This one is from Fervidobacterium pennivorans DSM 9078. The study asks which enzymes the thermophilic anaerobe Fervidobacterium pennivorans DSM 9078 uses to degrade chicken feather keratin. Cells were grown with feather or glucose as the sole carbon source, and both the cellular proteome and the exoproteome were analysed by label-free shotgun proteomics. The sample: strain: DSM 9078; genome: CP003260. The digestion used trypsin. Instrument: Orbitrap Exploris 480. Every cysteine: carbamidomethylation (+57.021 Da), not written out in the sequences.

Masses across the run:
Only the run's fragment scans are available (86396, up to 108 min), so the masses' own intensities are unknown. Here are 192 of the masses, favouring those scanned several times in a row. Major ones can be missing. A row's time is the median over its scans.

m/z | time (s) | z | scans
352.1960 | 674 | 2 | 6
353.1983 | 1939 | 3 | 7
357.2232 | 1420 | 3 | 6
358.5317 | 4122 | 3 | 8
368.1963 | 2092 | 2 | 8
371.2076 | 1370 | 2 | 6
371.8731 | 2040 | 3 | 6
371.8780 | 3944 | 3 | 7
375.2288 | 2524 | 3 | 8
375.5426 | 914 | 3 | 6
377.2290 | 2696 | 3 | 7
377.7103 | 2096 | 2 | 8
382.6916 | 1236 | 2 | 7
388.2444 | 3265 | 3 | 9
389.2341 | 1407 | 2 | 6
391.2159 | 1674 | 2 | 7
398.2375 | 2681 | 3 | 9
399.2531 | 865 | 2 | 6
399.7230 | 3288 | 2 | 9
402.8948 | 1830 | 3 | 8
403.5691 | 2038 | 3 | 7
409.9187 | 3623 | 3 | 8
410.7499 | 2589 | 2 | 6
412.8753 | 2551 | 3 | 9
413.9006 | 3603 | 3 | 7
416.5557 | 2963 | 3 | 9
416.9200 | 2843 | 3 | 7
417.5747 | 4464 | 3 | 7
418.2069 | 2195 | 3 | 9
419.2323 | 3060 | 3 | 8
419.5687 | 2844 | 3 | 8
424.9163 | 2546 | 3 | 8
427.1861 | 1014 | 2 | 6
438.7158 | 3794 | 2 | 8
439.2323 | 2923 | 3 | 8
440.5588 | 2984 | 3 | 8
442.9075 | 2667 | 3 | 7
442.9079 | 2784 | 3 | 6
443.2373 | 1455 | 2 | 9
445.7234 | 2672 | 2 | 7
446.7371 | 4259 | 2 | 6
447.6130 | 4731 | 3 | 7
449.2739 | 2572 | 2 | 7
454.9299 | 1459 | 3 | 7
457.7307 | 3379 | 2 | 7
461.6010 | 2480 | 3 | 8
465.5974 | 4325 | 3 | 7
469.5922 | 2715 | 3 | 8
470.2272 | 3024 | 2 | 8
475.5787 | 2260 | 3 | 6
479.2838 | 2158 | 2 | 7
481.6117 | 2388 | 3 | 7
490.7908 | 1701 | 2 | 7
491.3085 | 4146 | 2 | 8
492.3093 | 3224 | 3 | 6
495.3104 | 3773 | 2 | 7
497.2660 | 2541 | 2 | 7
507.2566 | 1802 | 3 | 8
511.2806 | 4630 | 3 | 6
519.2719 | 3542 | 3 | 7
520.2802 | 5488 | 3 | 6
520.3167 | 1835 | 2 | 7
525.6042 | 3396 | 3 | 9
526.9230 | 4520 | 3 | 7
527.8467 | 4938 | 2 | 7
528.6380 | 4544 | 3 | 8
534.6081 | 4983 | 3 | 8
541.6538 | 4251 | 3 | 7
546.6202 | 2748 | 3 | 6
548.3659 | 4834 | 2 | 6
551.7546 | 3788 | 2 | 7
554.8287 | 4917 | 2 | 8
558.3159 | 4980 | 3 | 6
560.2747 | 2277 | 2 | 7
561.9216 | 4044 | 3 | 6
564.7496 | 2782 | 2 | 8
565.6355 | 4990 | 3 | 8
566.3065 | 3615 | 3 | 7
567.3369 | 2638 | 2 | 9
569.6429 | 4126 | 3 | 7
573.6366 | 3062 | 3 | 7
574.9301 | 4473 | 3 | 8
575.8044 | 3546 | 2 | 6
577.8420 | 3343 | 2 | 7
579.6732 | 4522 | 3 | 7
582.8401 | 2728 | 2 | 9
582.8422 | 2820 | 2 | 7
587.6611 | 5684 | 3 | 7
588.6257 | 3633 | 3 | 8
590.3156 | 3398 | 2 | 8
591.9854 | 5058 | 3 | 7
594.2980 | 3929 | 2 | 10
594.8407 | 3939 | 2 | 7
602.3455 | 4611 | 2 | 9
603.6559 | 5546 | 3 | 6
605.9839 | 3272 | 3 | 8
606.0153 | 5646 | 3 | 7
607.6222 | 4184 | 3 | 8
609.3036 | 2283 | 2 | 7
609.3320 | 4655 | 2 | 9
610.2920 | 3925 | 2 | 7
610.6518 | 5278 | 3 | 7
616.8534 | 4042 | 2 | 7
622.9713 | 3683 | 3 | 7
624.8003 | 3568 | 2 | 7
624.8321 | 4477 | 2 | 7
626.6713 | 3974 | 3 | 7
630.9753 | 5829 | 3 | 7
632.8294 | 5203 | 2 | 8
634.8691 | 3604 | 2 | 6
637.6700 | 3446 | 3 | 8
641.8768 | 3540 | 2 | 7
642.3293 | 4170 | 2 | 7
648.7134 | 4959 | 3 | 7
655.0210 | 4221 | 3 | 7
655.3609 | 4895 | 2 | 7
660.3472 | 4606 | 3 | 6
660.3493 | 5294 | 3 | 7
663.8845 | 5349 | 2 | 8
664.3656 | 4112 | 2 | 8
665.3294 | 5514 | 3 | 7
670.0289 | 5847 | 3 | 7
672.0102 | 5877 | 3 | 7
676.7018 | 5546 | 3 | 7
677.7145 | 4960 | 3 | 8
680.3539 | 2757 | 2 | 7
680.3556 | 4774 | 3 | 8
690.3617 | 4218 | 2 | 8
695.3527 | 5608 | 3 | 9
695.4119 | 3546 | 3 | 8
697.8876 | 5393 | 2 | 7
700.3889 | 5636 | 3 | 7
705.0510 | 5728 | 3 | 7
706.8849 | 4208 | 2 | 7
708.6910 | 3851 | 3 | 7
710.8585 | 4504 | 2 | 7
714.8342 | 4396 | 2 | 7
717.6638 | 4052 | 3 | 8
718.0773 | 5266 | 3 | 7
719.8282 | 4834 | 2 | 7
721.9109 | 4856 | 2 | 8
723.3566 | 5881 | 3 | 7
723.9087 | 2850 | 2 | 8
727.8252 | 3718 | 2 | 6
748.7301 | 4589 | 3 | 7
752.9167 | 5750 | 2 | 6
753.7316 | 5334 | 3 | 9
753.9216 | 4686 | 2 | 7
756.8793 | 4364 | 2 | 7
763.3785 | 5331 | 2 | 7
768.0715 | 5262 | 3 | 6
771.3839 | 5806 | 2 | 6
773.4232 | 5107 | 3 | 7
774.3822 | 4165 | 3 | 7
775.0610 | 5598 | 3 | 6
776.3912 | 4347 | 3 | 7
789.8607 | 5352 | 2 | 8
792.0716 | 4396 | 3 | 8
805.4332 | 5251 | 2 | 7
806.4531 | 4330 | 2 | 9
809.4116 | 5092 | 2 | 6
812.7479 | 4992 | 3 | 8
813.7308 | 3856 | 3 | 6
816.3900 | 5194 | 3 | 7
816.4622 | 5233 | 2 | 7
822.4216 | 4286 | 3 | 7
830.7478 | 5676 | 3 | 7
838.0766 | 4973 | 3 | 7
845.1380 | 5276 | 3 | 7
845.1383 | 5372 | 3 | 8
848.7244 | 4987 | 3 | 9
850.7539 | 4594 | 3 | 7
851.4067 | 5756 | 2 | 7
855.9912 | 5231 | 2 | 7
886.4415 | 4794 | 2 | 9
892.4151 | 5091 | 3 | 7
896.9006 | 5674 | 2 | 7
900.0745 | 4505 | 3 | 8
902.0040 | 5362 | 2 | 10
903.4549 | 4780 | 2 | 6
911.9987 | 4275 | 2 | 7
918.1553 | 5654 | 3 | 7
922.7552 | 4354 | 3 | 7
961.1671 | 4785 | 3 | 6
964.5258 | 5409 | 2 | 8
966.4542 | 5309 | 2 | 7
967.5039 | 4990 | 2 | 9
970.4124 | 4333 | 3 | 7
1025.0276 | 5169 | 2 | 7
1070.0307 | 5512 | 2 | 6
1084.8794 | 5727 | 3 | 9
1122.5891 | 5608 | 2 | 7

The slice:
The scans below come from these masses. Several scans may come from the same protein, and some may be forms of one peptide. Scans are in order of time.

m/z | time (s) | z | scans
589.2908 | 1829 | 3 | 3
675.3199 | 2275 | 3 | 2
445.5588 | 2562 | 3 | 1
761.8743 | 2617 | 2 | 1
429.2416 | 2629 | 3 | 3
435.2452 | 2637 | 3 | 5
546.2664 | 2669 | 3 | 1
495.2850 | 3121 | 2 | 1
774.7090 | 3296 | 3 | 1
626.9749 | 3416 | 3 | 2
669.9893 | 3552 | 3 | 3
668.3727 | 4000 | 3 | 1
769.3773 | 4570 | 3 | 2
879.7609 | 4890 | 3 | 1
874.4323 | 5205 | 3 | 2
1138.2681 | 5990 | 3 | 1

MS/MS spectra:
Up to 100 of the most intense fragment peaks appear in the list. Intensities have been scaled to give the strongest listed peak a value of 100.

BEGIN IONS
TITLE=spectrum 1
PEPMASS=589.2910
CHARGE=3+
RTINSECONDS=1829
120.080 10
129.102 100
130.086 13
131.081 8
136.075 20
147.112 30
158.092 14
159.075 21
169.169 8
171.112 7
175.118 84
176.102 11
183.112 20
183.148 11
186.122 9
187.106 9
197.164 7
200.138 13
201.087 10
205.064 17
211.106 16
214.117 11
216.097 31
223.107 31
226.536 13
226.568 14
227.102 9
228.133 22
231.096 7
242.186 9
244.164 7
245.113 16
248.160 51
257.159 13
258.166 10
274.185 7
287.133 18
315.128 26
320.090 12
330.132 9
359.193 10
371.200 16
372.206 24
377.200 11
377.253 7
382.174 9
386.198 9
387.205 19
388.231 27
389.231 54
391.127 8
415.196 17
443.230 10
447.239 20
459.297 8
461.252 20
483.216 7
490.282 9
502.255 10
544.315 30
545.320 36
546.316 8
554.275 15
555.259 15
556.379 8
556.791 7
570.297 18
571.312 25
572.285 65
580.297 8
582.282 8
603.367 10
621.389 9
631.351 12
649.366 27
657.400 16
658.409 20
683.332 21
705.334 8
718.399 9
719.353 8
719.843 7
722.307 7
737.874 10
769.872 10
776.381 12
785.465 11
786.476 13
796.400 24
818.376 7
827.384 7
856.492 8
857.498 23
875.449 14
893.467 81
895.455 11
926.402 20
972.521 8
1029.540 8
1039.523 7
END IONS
Explained peaks:
y1 147.112
y2 248.160
y3 377.200
y4 490.282
y5 603.367
y6 718.399
y12++ 719.353
y13++ 769.872
b2 228.133
y1-H2O 129.102
y1-NH3 130.086
y3-H2O 359.193
y13-CH4SO++ 737.874
y14-NH3++ 818.376
b2-NH3 211.106
a2 200.138
Match: LNTSNNEM[Oxidation]KDLLETK
ID confidence: 90%
Other candidates: none found
Protein: S-layer protein (Ferpe_1923, H9UEM9)

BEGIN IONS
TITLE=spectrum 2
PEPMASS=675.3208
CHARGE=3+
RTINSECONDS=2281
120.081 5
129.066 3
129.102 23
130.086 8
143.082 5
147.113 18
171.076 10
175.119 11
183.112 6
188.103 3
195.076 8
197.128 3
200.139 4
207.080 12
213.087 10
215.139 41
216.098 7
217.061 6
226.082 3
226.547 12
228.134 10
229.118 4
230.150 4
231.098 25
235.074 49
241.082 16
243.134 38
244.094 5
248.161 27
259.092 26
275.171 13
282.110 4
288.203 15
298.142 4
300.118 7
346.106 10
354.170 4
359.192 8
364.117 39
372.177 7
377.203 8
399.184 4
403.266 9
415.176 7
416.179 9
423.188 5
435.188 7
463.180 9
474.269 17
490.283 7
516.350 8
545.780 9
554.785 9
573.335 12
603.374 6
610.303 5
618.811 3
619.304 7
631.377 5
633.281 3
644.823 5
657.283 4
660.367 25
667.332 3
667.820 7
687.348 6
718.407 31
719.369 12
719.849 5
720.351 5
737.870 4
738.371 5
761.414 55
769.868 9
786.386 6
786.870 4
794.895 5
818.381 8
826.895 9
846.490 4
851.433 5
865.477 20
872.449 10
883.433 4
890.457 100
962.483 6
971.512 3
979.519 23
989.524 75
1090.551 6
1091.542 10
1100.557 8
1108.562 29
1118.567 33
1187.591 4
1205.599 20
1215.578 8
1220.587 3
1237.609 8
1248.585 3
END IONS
Compared with scan 1, the neutral mass is about 258.09 Da heavier. Recurring here: that scan's y1, y2, y3, y4, y5 and y13++.
Explained peaks:
y1 147.113
y2 248.161
y3 377.203
y4 490.283
y5 603.374
y7 846.490
y10++ 618.811
y13++ 769.868
y14++ 826.895
y15++ 883.433
b2 259.092
b3 372.177
y1-H2O 129.102
y1-NH3 130.086
y2-H2O 230.150
y3-H2O 359.192
y10-NH3++ 610.303
y13-CH4SO++ 737.870
y14-CH4SO++ 794.895
y14-NH3++ 818.381
y15-CH4SO++ 851.433
b2-H2O 241.082
b3-H2O 354.170
a2 231.098
y13-CH4SO++ iso1 738.371
Match: EELNTSNNEM[Oxidation]KDLLETK
ID confidence: 99%
Other candidates: none found
Protein: S-layer protein (Ferpe_1923, H9UEM9)

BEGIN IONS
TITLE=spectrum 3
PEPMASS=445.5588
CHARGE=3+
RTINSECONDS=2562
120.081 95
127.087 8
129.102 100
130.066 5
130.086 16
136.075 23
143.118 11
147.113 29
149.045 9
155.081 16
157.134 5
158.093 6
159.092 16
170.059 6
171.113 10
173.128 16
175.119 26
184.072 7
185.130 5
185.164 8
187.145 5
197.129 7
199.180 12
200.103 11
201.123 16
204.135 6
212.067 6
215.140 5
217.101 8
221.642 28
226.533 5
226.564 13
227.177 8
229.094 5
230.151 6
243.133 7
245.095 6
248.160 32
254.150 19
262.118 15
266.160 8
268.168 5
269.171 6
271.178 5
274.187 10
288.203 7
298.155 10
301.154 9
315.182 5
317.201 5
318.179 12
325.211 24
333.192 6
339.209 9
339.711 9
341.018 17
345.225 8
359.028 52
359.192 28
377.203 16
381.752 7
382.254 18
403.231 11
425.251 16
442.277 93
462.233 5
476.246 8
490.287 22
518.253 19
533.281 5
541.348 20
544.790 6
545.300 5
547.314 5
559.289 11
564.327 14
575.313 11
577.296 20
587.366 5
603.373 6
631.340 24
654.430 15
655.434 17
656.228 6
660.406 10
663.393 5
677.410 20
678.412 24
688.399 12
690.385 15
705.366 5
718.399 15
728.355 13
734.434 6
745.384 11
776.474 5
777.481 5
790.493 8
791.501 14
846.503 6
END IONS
Compared with scan 1, this peptide measures about 431.20 Da lighter. Recurring here: that scan's y1, y2, y3, y4, y5 and y6.
Explained peaks:
y1 147.113
y2 248.160
y3 377.203
y4 490.287
y5 603.373
y6 718.399
b2 229.094
y1-H2O 129.102
y1-NH3 130.086
y2-H2O 230.151
y3-H2O 359.192
y9-H2O++ 544.790
b2-NH3 212.067
Match: NNEMKDLLETK
ID confidence: 90%
Other candidates: none found
Protein: S-layer protein (Ferpe_1923, H9UEM9)

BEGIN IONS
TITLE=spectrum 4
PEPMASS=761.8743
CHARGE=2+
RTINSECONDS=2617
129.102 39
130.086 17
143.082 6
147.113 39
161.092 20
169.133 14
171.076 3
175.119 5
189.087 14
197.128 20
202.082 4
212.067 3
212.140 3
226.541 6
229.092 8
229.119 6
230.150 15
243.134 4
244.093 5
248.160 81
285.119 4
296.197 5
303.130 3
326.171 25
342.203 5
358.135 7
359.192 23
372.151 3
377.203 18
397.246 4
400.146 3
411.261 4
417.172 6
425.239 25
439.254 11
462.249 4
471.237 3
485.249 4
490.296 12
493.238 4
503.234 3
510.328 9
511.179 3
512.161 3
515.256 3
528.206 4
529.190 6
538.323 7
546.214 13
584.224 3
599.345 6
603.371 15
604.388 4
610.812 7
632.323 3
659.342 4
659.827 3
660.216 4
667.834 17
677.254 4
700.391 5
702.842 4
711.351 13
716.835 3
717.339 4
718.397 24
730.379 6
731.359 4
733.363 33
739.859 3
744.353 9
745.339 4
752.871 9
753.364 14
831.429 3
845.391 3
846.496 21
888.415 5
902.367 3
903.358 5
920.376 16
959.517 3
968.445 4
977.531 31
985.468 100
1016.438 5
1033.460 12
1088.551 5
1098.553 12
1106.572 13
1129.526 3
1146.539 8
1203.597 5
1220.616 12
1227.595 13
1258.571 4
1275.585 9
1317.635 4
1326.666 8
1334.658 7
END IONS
Against scan 3, the neutral mass is about 188.08 Da heavier. Shared peaks include scan 3's y1, y2, y3, y5 and y6. Moved by the same mass: that scan's b2 to 417.172 (b4 here).
Explained peaks:
y1 147.113
y2 248.160
y3 377.203
y5 603.371
y6 718.397
y7 846.496
y8 977.531
y9 1106.572
y10 1220.616
y10++ 610.812
y11 1334.658
y11++ 667.834
y12++ 711.351
b2 189.087
b3 303.130
b4 417.172
b5 546.214
b6 677.254
b8 920.376
b9 1033.460
b10 1146.539
b11 1275.585
y1-H2O 129.102
y1-NH3 130.086
y2-H2O 230.150
y3-H2O 359.192
y6-H2O 700.391
y8-H2O 959.517
y10-NH3 1203.597
y11-NH3 1317.635
y12-NH3++ 702.842
b2-H2O 171.076
b3-H2O 285.119
b4-NH3 400.146
b5-H2O 528.206
b5-NH3 529.190
b8-H2O 902.367
b8-NH3 903.358
b9-NH3 1016.438
b10-NH3 1129.526
b11-NH3 1258.571
a2 161.092
precursor-H2O++ 752.871
precursor-NH3++ 753.364
internal-SN 202.082
internal-NN 229.092
internal-DL 229.119
internal-LE 243.134
internal-NE 244.093
internal-DLL 342.203
internal-NNE 358.135
Match: TSNNEMKDLLETK
ID confidence: 99%
Other candidates: none found
Protein: S-layer protein (Ferpe_1923, H9UEM9)

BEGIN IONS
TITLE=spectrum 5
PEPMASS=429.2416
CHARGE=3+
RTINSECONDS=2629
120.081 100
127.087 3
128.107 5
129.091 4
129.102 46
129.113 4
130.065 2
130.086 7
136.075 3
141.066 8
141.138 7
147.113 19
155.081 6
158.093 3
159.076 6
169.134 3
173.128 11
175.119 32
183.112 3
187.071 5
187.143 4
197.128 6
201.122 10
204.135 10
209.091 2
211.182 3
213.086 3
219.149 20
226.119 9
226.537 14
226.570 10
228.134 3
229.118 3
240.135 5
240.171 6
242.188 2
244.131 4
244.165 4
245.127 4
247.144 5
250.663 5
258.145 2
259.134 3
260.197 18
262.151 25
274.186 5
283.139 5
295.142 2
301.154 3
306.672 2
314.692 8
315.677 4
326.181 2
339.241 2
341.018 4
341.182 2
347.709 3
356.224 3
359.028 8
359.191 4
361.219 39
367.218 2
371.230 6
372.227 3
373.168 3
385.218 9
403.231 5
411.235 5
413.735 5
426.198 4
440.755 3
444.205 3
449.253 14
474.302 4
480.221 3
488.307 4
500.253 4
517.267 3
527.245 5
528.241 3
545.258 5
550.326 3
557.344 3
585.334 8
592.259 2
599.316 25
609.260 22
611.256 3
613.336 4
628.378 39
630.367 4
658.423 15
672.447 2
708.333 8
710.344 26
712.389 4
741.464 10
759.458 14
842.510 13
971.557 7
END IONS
Explained peaks:
y1 175.119
y2 262.151
y3 361.219
y4 474.302
y5 557.344
y6 628.378
y6++ 314.692
y7 741.464
y7++ 371.230
y8 842.510
y9 971.557
y10++ 550.326
y10+++ 367.218
b2 187.071
b4 444.205
b5 545.258
y1-NH3 158.093
y2-NH3 245.127
b4-H2O 426.198
b5-H2O 527.245
a2 159.076
internal-KET-H2O 341.182
internal-KET 359.191
immonium R 129.113
Match: ADKETLAT[Dehydrated]LVSR
ID confidence: 90%
Other candidates: none found
Protein: S-layer protein (Ferpe_1923, H9UEM9)

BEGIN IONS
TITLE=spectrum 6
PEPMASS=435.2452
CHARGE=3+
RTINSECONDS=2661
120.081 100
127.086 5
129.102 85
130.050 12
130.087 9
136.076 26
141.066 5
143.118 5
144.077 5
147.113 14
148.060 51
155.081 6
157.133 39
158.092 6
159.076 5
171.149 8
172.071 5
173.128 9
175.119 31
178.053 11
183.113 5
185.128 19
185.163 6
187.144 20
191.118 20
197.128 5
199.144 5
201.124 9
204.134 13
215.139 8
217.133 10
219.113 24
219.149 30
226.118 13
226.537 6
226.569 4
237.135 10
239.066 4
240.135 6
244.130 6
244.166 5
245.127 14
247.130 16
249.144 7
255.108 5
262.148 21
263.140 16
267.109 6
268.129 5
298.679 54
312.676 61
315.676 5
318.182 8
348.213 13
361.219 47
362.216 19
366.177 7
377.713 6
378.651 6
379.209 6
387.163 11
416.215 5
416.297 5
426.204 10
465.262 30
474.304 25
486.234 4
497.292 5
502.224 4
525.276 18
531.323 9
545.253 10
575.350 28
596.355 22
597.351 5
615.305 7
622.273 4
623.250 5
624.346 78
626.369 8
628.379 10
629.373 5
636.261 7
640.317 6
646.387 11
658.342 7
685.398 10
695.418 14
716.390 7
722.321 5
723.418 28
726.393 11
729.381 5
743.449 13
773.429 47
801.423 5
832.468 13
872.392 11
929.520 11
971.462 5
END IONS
Against scan 5, the neutral mass is about 18.01 Da heavier. The peaks in common include that scan's b5, y1, y2, y3 and y4. Moved by the same mass: scan 5's y5 to 575.350, y6 to 646.387.
Explained peaks:
y1 175.119
y2 262.148
y3 361.219
y4 474.304
y5 575.350
y6 646.387
b5 545.253
b6 658.342
b7 729.381
y1-NH3 158.092
y2-NH3 245.127
y6-H2O 628.379
y6-NH3 629.373
b4-H2O 426.204
a2 159.076
Match: ADKETLATLVSR
ID confidence: 99%
Other candidates: none found
Protein: S-layer protein (Ferpe_1923, H9UEM9)
Further peaks fit a co-eluting peptide: NGTVPFLRPDGK, 3+, precursor 434.24. Ions: y1 147.113, b2 172.071, y2 204.134, y4 416.215, y6 685.398, y7 832.468, y8 929.520

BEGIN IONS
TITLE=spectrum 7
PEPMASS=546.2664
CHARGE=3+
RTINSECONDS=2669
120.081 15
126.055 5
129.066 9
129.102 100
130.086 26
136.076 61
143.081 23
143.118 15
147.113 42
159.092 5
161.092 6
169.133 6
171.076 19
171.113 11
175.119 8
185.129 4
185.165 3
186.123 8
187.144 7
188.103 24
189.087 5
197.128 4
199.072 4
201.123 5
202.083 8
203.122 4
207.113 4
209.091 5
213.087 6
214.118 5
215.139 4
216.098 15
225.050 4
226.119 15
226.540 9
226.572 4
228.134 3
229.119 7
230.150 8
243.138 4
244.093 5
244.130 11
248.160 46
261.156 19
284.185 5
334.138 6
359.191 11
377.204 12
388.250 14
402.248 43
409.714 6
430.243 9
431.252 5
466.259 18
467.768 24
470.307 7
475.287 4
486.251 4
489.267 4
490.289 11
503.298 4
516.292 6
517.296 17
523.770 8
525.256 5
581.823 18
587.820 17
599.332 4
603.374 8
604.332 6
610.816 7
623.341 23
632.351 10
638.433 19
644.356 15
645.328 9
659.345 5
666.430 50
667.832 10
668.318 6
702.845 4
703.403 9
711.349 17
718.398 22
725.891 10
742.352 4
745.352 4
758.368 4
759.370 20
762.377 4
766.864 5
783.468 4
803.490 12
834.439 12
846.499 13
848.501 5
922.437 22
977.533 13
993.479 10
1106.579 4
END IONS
Relative to scan 4, the neutral mass is about 114.04 Da heavier. The peaks in common include that scan's y5, y6, y7, y8, y9, y10++, y11++ and y12++.
Explained peaks:
y1 147.113
y2 248.160
y3 377.204
y4 490.289
y5 603.374
y6 718.398
y7 846.499
y8 977.533
y8++ 489.267
y9 1106.579
y10++ 610.816
y11++ 667.832
y12++ 711.349
b2 216.098
y1-H2O 129.102
y1-NH3 130.086
y2-H2O 230.150
y3-H2O 359.191
y12-NH3++ 702.845
b2-NH3 199.072
a2 188.103
Match: NTSNNEMKDLLETK
ID confidence: 99%
Other candidates: none found
Protein: S-layer protein (Ferpe_1923, H9UEM9)

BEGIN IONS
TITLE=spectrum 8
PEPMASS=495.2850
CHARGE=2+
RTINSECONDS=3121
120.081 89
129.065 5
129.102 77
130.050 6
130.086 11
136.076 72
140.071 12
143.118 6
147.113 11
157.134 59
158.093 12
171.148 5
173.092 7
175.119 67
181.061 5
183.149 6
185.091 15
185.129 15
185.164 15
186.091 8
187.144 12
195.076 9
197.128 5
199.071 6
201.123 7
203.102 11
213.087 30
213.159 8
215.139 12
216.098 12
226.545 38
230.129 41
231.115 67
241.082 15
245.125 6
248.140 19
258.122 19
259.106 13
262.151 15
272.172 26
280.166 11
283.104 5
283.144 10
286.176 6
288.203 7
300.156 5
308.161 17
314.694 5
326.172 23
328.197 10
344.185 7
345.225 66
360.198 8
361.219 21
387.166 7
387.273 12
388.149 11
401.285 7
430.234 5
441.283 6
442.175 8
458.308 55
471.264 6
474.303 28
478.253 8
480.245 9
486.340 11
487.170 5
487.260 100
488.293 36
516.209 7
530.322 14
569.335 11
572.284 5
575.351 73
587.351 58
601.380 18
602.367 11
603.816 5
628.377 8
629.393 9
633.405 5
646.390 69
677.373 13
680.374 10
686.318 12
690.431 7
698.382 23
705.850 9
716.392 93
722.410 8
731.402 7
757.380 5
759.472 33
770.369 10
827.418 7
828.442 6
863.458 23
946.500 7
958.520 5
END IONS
Against scan 6, this peptide measures about 314.16 Da lighter. Shared peaks include that scan's y1, y2, y3, y4, y5 and y6. Shifted by that mass: scan 6's b6 to 344.185 (b3 here).
Explained peaks:
y1 175.119
y2 262.151
y3 361.219
y4 474.303
y5 575.351
y6 646.390
y7 759.472
b3 344.185
y1-NH3 158.093
y2-NH3 245.125
y6-H2O 628.377
y6-H2O++ 314.694
b2-H2O 213.087
b3-H2O 326.172
a2 203.102
internal-TLA 286.176
Match: ETLATLVSR
ID confidence: 99%
Other candidates: none found
Protein: S-layer protein (Ferpe_1923, H9UEM9)

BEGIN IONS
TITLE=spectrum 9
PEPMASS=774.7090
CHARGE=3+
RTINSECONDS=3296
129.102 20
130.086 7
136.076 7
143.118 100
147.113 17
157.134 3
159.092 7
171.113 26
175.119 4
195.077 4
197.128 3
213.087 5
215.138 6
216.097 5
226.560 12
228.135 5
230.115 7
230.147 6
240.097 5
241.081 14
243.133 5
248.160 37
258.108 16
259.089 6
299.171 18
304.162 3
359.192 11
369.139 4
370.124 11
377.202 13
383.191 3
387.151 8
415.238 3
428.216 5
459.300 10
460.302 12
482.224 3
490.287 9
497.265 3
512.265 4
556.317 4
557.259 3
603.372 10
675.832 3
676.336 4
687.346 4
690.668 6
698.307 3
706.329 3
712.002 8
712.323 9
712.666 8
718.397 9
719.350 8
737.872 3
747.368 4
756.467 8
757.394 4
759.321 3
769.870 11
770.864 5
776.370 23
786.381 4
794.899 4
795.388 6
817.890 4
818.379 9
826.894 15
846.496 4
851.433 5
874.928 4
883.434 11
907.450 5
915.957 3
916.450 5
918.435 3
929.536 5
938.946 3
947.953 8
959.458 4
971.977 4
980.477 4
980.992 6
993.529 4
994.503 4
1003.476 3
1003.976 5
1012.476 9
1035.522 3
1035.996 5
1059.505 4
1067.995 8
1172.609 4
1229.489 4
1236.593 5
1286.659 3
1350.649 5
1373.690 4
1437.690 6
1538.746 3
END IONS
Against scan 2, the neutral mass is about 298.16 Da heavier. The peaks in common include that scan's y2, y3, y4, y5, y7, y13++, y14++ and y15++. Shifted by that mass: that scan's b2 to 557.259 (b5 here).
Explained peaks:
y1 147.113
y2 248.160
y3 377.202
y4 490.287
y5 603.372
y6 718.397
y7 846.496
y8 993.529
y8++ 497.265
y11 1350.649
y11++ 675.832
y12 1437.690
y12++ 719.350
y13 1538.746
y13++ 769.870
y14++ 826.894
y15++ 883.434
y16++ 947.953
y17++ 1012.476
b2 171.113
b3 299.171
b4 428.216
b5 557.259
y1-H2O 129.102
y1-NH3 130.086
y2-H2O 230.147
y3-H2O 359.192
y7-NH3++ 415.238
y8-CH4SO 929.536
y10-CH4SO 1172.609
y11-CH4SO 1286.659
y12-CH4SO 1373.690
y12-CH4SO++ 687.346
y13-CH4SO++ 737.872
y14-CH4SO++ 794.899
y14-H2O++ 817.890
y14-NH3++ 818.379
y15-CH4SO++ 851.433
y15-NH3++ 874.928
y16-CH4SO++ 915.957
y16-H2O++ 938.946
y17-CH4SO++ 980.477
y17-H2O++ 1003.476
y17-NH3++ 1003.976
y18-NH3++ 1067.995
a2 143.118
internal-EL-CO 215.138
internal-NT 216.097
internal-LN 228.135
internal-QE-CO 230.115
internal-QE-H2O 240.097
internal-EL 243.133
internal-QE 258.108
internal-QEE-H2O 369.139
internal-QEE 387.151
y11++ iso1 676.336
Match: GIQEELNTSNNEM[Oxidation]KDLLETK
ID confidence: 99%
Other candidates: none found
Protein: S-layer protein (Ferpe_1923, H9UEM9)

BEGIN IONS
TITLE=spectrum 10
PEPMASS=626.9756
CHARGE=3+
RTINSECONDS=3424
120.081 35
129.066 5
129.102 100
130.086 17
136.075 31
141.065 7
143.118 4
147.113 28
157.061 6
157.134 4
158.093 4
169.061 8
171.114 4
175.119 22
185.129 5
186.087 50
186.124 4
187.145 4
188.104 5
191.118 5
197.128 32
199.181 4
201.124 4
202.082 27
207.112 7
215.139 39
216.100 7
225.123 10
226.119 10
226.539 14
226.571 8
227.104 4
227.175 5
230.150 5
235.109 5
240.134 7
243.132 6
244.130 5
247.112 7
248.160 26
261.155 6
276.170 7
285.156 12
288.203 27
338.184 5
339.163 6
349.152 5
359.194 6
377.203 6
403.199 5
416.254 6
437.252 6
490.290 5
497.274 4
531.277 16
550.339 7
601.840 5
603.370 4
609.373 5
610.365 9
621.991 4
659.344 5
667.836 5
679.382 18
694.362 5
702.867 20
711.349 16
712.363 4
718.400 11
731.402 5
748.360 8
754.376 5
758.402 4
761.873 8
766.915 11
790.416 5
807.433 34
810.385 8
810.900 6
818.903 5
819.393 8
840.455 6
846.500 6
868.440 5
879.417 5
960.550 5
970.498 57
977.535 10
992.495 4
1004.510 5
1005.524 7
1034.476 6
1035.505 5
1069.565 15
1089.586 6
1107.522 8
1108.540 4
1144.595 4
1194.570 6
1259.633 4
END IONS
Relative to scan 7, this peptide measures about 242.13 Da heavier. The peaks in common include scan 7's y3, y4, y5, y6, y7, y8, y11++ and y12++.
Explained peaks:
y1 147.113
y2 248.160
y3 377.203
y4 490.290
y5 603.370
y6 718.400
y7 846.500
y8 977.535
y11++ 667.836
y12++ 711.349
y13++ 761.873
y14++ 818.903
b2 243.132
y1-H2O 129.102
y1-NH3 130.086
y2-H2O 230.150
y3-H2O 359.194
y14-NH3++ 810.385
b2-H2O 225.123
b3-H2O 339.163
a2 215.139
Match: ELNTSNNEMKDLLETK
ID confidence: 99%
Other candidates: none found
Protein: S-layer protein (Ferpe_1923, H9UEM9)

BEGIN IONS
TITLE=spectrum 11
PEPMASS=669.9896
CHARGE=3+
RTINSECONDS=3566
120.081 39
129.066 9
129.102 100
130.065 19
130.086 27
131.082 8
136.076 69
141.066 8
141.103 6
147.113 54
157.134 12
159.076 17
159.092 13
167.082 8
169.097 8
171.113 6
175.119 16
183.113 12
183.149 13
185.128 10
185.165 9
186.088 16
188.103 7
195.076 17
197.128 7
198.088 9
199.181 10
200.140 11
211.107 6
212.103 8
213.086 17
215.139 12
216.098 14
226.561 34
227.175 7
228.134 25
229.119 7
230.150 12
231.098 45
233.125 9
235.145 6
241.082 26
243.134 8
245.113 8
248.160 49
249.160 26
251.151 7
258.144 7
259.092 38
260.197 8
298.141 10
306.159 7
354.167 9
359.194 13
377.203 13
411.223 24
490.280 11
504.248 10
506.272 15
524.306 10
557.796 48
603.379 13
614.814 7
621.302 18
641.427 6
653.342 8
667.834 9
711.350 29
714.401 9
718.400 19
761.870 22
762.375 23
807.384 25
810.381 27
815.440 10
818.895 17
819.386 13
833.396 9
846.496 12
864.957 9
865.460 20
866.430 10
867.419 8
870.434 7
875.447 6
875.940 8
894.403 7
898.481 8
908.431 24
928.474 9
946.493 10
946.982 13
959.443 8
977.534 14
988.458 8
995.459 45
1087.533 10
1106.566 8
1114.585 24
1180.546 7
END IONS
Relative to scan 2, the neutral mass is about 15.99 Da lighter. Shared peaks include that scan's b2, y1, y2, y3 and y7. Shifted by that mass, divided by the ion's charge: that scan's y13++ to 761.870, y14++ to 818.895, y15++ to 875.447.
Explained peaks:
y1 147.113
y2 248.160
y3 377.203
y6 718.400
y7 846.496
y8 977.534
y9 1106.566
y11++ 667.834
y12++ 711.350
y13++ 761.870
y14++ 818.895
y15++ 875.447
b2 259.092
y1-H2O 129.102
y1-NH3 130.086
y2-H2O 230.150
y3-H2O 359.194
y14-NH3++ 810.381
y15-H2O++ 866.430
b2-H2O 241.082
b3-H2O 354.167
b14-H2O++ 807.384
a2 231.098
y13++ iso1 762.375
Match: EELNTSNNEMKDLLETK
ID confidence: 99%
Other candidates: none found
Protein: S-layer protein (Ferpe_1923, H9UEM9)

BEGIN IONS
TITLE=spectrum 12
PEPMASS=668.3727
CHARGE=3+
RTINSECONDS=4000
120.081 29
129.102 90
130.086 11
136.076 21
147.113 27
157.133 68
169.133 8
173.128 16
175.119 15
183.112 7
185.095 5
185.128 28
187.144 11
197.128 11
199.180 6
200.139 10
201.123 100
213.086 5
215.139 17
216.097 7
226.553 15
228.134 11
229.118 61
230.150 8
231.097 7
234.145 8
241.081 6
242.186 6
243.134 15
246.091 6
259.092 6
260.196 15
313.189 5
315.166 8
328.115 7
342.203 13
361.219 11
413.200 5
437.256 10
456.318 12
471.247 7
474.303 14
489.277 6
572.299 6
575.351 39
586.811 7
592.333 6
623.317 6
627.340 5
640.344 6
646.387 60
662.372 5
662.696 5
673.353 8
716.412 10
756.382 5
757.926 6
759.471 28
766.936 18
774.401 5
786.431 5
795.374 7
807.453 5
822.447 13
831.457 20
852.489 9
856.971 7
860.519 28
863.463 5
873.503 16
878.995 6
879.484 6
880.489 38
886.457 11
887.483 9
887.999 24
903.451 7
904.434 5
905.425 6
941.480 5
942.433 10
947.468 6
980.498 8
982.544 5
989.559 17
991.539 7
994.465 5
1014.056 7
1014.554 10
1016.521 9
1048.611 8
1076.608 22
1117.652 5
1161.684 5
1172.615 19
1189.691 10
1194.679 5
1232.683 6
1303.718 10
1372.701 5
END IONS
Relative to scan 6, the neutral mass is about 699.38 Da heavier. Shared peaks include that scan's y1, y3, y4, y5 and y6.
Explained peaks:
y1 175.119
y3 361.219
y4 474.303
y5 575.351
y6 646.387
y7 759.471
y8 860.519
y9 989.559
y10 1117.652
y11 1232.683
y12 1303.718
y13++ 716.412
y14++ 766.936
y15++ 831.457
y16++ 887.999
y16+++ 592.333
b2 229.118
b3 342.203
b4 471.247
b8 886.457
b9 1014.554
y14-H2O++ 757.926
y15-H2O++ 822.447
y16-H2O++ 878.995
y16-NH3++ 879.484
a2 201.123
precursor-H2O+++ 662.372
precursor-NH3+++ 662.696
internal-KAD 315.166
Match: DLLETKADKETLATLVSR
ID confidence: 99%
Other candidates: none found
Protein: S-layer protein (Ferpe_1923, H9UEM9)

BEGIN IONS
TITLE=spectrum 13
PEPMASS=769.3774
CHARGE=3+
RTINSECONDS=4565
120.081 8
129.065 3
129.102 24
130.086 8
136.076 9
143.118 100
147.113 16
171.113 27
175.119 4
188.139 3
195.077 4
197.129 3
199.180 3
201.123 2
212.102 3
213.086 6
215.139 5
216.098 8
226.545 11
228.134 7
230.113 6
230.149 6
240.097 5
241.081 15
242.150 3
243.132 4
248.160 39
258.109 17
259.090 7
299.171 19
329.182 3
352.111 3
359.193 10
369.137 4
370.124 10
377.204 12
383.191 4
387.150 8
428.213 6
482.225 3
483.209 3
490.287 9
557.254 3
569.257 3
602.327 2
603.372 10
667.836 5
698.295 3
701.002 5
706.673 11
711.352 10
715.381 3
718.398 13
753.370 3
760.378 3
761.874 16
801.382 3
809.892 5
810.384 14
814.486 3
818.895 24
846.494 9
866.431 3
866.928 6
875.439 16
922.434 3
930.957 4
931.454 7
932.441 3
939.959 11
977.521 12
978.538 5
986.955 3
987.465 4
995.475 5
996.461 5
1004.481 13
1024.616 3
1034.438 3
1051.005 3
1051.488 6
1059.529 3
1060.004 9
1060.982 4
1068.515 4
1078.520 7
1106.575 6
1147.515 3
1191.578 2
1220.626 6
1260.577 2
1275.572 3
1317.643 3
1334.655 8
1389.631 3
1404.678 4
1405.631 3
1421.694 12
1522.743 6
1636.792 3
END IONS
Relative to scan 9, the neutral mass is about 15.99 Da lighter. Shared peaks include that scan's b5, y1, y2, y3, y4, y5, y6 and y7. Moved by the same mass, divided by the ion's charge: that scan's y11 to 1334.655, y11++ to 667.836, y12 to 1421.694, y12++ to 711.352, y13 to 1522.743.
Explained peaks:
y1 147.113
y2 248.160
y3 377.204
y4 490.287
y5 603.372
y6 718.398
y7 846.494
y9 1106.575
y10 1220.626
y11 1334.655
y11++ 667.836
y12 1421.694
y12++ 711.352
y13 1522.743
y13++ 761.874
y14 1636.792
y14++ 818.895
y15++ 875.439
y16++ 939.959
y17++ 1004.481
y18++ 1068.515
b2 171.113
b3 299.171
b4 428.213
b5 557.254
y1-H2O 129.102
y1-NH3 130.086
y2-H2O 230.149
y3-H2O 359.193
y11-NH3 1317.643
y12-NH3 1404.678
y14-H2O++ 809.892
y14-NH3++ 810.384
y15-H2O++ 866.431
y15-NH3++ 866.928
y16-H2O++ 930.957
y16-NH3++ 931.454
y17-H2O++ 995.475
y18-NH3++ 1060.004
a2 143.118
internal-EL-CO 215.139
internal-NT 216.098
internal-LN 228.134
internal-QE-CO 230.113
internal-QE-H2O 240.097
internal-EE-H2O 241.081
internal-IQ 242.150
internal-EL 243.132
internal-QE 258.109
internal-EE 259.090
internal-LNT 329.182
internal-QEE-H2O 369.137
internal-QEE 387.150
Match: GIQEELNTSNNEMKDLLETK
ID confidence: 99%
Other candidates: none found
Protein: S-layer protein (Ferpe_1923, H9UEM9)

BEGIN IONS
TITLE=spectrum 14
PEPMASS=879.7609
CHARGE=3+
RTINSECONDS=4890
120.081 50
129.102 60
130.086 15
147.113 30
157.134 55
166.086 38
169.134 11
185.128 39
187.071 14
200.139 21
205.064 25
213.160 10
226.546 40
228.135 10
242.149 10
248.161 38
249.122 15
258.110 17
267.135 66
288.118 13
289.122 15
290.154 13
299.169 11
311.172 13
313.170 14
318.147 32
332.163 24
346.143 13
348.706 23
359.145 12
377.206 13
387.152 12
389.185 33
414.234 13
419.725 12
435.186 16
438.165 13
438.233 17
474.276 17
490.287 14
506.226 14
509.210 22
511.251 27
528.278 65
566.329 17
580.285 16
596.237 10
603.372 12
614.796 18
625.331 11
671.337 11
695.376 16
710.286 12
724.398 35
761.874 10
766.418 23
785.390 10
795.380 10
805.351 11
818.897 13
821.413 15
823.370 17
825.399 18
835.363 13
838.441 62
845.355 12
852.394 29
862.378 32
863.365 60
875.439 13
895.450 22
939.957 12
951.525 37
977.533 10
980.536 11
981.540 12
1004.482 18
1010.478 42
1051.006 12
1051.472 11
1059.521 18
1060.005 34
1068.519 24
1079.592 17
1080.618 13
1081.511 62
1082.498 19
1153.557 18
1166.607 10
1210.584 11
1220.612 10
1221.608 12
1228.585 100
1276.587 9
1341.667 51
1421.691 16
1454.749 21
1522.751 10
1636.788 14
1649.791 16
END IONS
Against scan 9, this peptide measures about 315.16 Da heavier. The peaks in common include that scan's y1, y2, y3, y4 and y5.
Explained peaks:
y1 147.113
y2 248.161
y3 377.206
y4 490.287
y5 603.372
y8 977.533
y10 1220.612
y12 1421.691
y13 1522.751
y13++ 761.874
y14 1636.788
y14++ 818.897
y15++ 875.439
y16++ 939.957
y17++ 1004.482
y18++ 1068.519
y20++ 1153.557
b2 185.128
b3 332.163
b4 389.185
y1-H2O 129.102
y1-NH3 130.086
y18-NH3++ 1060.005
b6-CH4SO 566.329
b7-CH4SO 695.376
a2 157.134
internal-GIQ 299.169
internal-IM[Oxidation]G 318.147
internal-QEE 387.152
y10 iso1 1221.608
Match: AIM[Oxidation]GIQEELNTSNNEMKDLLETK
ID confidence: 99%
Other candidates: none found
Protein: S-layer protein (Ferpe_1923, H9UEM9)

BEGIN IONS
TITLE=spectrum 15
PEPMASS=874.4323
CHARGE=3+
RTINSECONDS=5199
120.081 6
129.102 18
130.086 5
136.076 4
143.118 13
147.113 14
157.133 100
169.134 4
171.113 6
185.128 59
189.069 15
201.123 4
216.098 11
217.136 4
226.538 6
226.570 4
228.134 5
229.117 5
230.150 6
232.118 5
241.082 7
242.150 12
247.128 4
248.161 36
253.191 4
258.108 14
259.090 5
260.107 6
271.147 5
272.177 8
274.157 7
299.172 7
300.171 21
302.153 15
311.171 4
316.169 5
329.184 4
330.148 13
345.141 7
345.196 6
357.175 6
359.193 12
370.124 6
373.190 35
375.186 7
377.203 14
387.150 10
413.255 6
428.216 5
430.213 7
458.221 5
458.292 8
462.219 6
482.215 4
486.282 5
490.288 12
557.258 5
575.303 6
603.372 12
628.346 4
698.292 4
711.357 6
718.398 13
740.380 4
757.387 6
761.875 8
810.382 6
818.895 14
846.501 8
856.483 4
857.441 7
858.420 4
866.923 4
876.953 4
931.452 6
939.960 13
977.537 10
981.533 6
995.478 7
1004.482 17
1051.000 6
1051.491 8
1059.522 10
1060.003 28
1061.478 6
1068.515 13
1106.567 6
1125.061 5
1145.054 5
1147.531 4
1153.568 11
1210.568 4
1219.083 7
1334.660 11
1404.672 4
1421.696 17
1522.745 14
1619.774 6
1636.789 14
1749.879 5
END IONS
Against scan 14, the neutral mass is about 15.99 Da lighter. The peaks in common include that scan's y13, y13++, y14, y14++, y16++, y17++, y18++ and y20++. Shifted by that mass: scan 14's b3 to 316.169, b4 to 373.190.
Explained peaks:
y1 147.113
y2 248.161
y3 377.203
y4 490.288
y5 603.372
y6 718.398
y7 846.501
y8 977.537
y9 1106.567
y11 1334.660
y12 1421.696
y12++ 711.357
y13 1522.745
y13++ 761.875
y14 1636.789
y14++ 818.895
y15 1749.879
y16++ 939.960
y17++ 1004.482
y18++ 1068.515
y19++ 1125.061
y20++ 1153.568
y21++ 1219.083
b2 185.128
b3 316.169
b4 373.190
y1-H2O 129.102
y1-NH3 130.086
y2-H2O 230.150
y3-H2O 359.193
y12-NH3 1404.672
y14-NH3 1619.774
y14-NH3++ 810.382
y15-NH3++ 866.923
y16-NH3++ 931.452
y17-H2O++ 995.478
y18-NH3++ 1060.003
y20-NH3++ 1145.054
y21-NH3++ 1210.568
a2 157.133
a4 345.196
internal-GI-CO 143.118
internal-GI 171.113
internal-MG 189.069
internal-DL-CO 201.123
internal-NT 216.098
internal-LN 228.134
internal-DL 229.117
internal-IQ 242.150
internal-QE 258.108
internal-GIQ 299.172
internal-IMG 302.153
internal-LNT-H2O 311.171
internal-LNT 329.184
internal-ELN 357.175
internal-QEE 387.150
internal-GIQE 428.216
internal-MGIQ 430.213
internal-ELNT 458.221
Match: AIMGIQEELNTSNNEMKDLLETK
ID confidence: 99%
Other candidates: none found
Protein: S-layer protein (Ferpe_1923, H9UEM9)

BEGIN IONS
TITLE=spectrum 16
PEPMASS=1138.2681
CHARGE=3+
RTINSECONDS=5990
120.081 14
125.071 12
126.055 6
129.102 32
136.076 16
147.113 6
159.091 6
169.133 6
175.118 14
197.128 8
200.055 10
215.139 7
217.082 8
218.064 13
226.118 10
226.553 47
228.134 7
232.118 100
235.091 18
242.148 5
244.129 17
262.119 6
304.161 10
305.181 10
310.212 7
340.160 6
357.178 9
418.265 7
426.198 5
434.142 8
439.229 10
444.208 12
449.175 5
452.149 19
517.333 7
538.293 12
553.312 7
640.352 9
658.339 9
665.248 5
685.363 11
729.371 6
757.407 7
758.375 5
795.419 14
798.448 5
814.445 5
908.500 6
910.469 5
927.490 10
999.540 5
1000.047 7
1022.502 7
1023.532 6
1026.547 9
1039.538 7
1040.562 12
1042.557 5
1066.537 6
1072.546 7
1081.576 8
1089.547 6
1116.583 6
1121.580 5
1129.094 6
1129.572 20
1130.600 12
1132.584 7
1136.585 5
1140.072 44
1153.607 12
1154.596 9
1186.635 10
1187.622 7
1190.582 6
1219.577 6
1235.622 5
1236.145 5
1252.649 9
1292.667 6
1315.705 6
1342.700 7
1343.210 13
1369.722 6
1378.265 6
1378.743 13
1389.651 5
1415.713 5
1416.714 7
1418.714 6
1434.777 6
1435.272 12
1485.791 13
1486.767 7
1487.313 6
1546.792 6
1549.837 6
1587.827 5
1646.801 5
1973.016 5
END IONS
Explained peaks:
y1 147.113
y3 305.181
y4 418.265
y5 517.333
y7 795.419
y8 908.500
y9 1039.538
y10 1153.607
y11 1252.649
y12 1415.713
y23++ 1342.700
y25++ 1434.777
y27++ 1549.837
b4 444.208
b6 658.339
b7 729.371
b10 1042.557
b14++ 757.407
b18++ 999.540
b20++ 1130.600
b21++ 1187.622
y1-H2O 129.102
y9-NH3 1022.502
y10-NH3 1136.585
y11-NH3 1235.622
y24-NH3++ 1369.722
b4-H2O 426.198
b19-NH3++ 1072.546
b20-H2O++ 1121.580
precursor-NH3+++ 1132.584
immonium Y 136.076
b18++ iso1 1000.047
y23++ iso1 1343.210
y12 iso1 1416.714
y25++ iso1 1435.272
Match: ADKETLATLVSRVELLEEYVNMIYDVLGTK
ID confidence: 99%
Other candidates: none found
Protein: S-layer protein (Ferpe_1923, H9UEM9)

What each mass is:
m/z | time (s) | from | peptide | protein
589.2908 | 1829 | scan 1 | LNTSNNEM[Oxidation]KDLLETK | S-layer protein (H9UEM9)
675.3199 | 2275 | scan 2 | EELNTSNNEM[Oxidation]KDLLETK | S-layer protein (H9UEM9)
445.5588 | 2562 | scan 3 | NNEMKDLLETK | S-layer protein (H9UEM9)
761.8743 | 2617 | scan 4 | TSNNEMKDLLETK | S-layer protein (H9UEM9)
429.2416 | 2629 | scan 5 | ADKETLAT[Dehydrated]LVSR | S-layer protein (H9UEM9)
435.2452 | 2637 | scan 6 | ADKETLATLVSR | S-layer protein (H9UEM9)
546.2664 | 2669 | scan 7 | NTSNNEMKDLLETK | S-layer protein (H9UEM9)
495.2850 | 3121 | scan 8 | ETLATLVSR | S-layer protein (H9UEM9)
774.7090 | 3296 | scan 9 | GIQEELNTSNNEM[Oxidation]KDLLETK | S-layer protein (H9UEM9)
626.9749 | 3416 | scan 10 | ELNTSNNEMKDLLETK | S-layer protein (H9UEM9)
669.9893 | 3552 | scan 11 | EELNTSNNEMKDLLETK | S-layer protein (H9UEM9)
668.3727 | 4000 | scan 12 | DLLETKADKETLATLVSR | S-layer protein (H9UEM9)
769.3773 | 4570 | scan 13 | GIQEELNTSNNEMKDLLETK | S-layer protein (H9UEM9)
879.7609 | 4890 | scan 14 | AIM[Oxidation]GIQEELNTSNNEMKDLLETK | S-layer protein (H9UEM9)
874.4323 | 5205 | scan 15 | AIMGIQEELNTSNNEMKDLLETK | S-layer protein (H9UEM9)
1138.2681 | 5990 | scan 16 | ADKETLATLVSRVELLEEYVNMIYDVLGTK | S-layer protein (H9UEM9)

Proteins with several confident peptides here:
- Scans 1, 2, 3, 4, 5, 6, 7, 8, 9, 10, 11, 12, 13, 14, 15 and 16: 12 peptides of S-layer protein (Ferpe_1923, H9UEM9). These scans cover residues 229-281 of its 429 residues.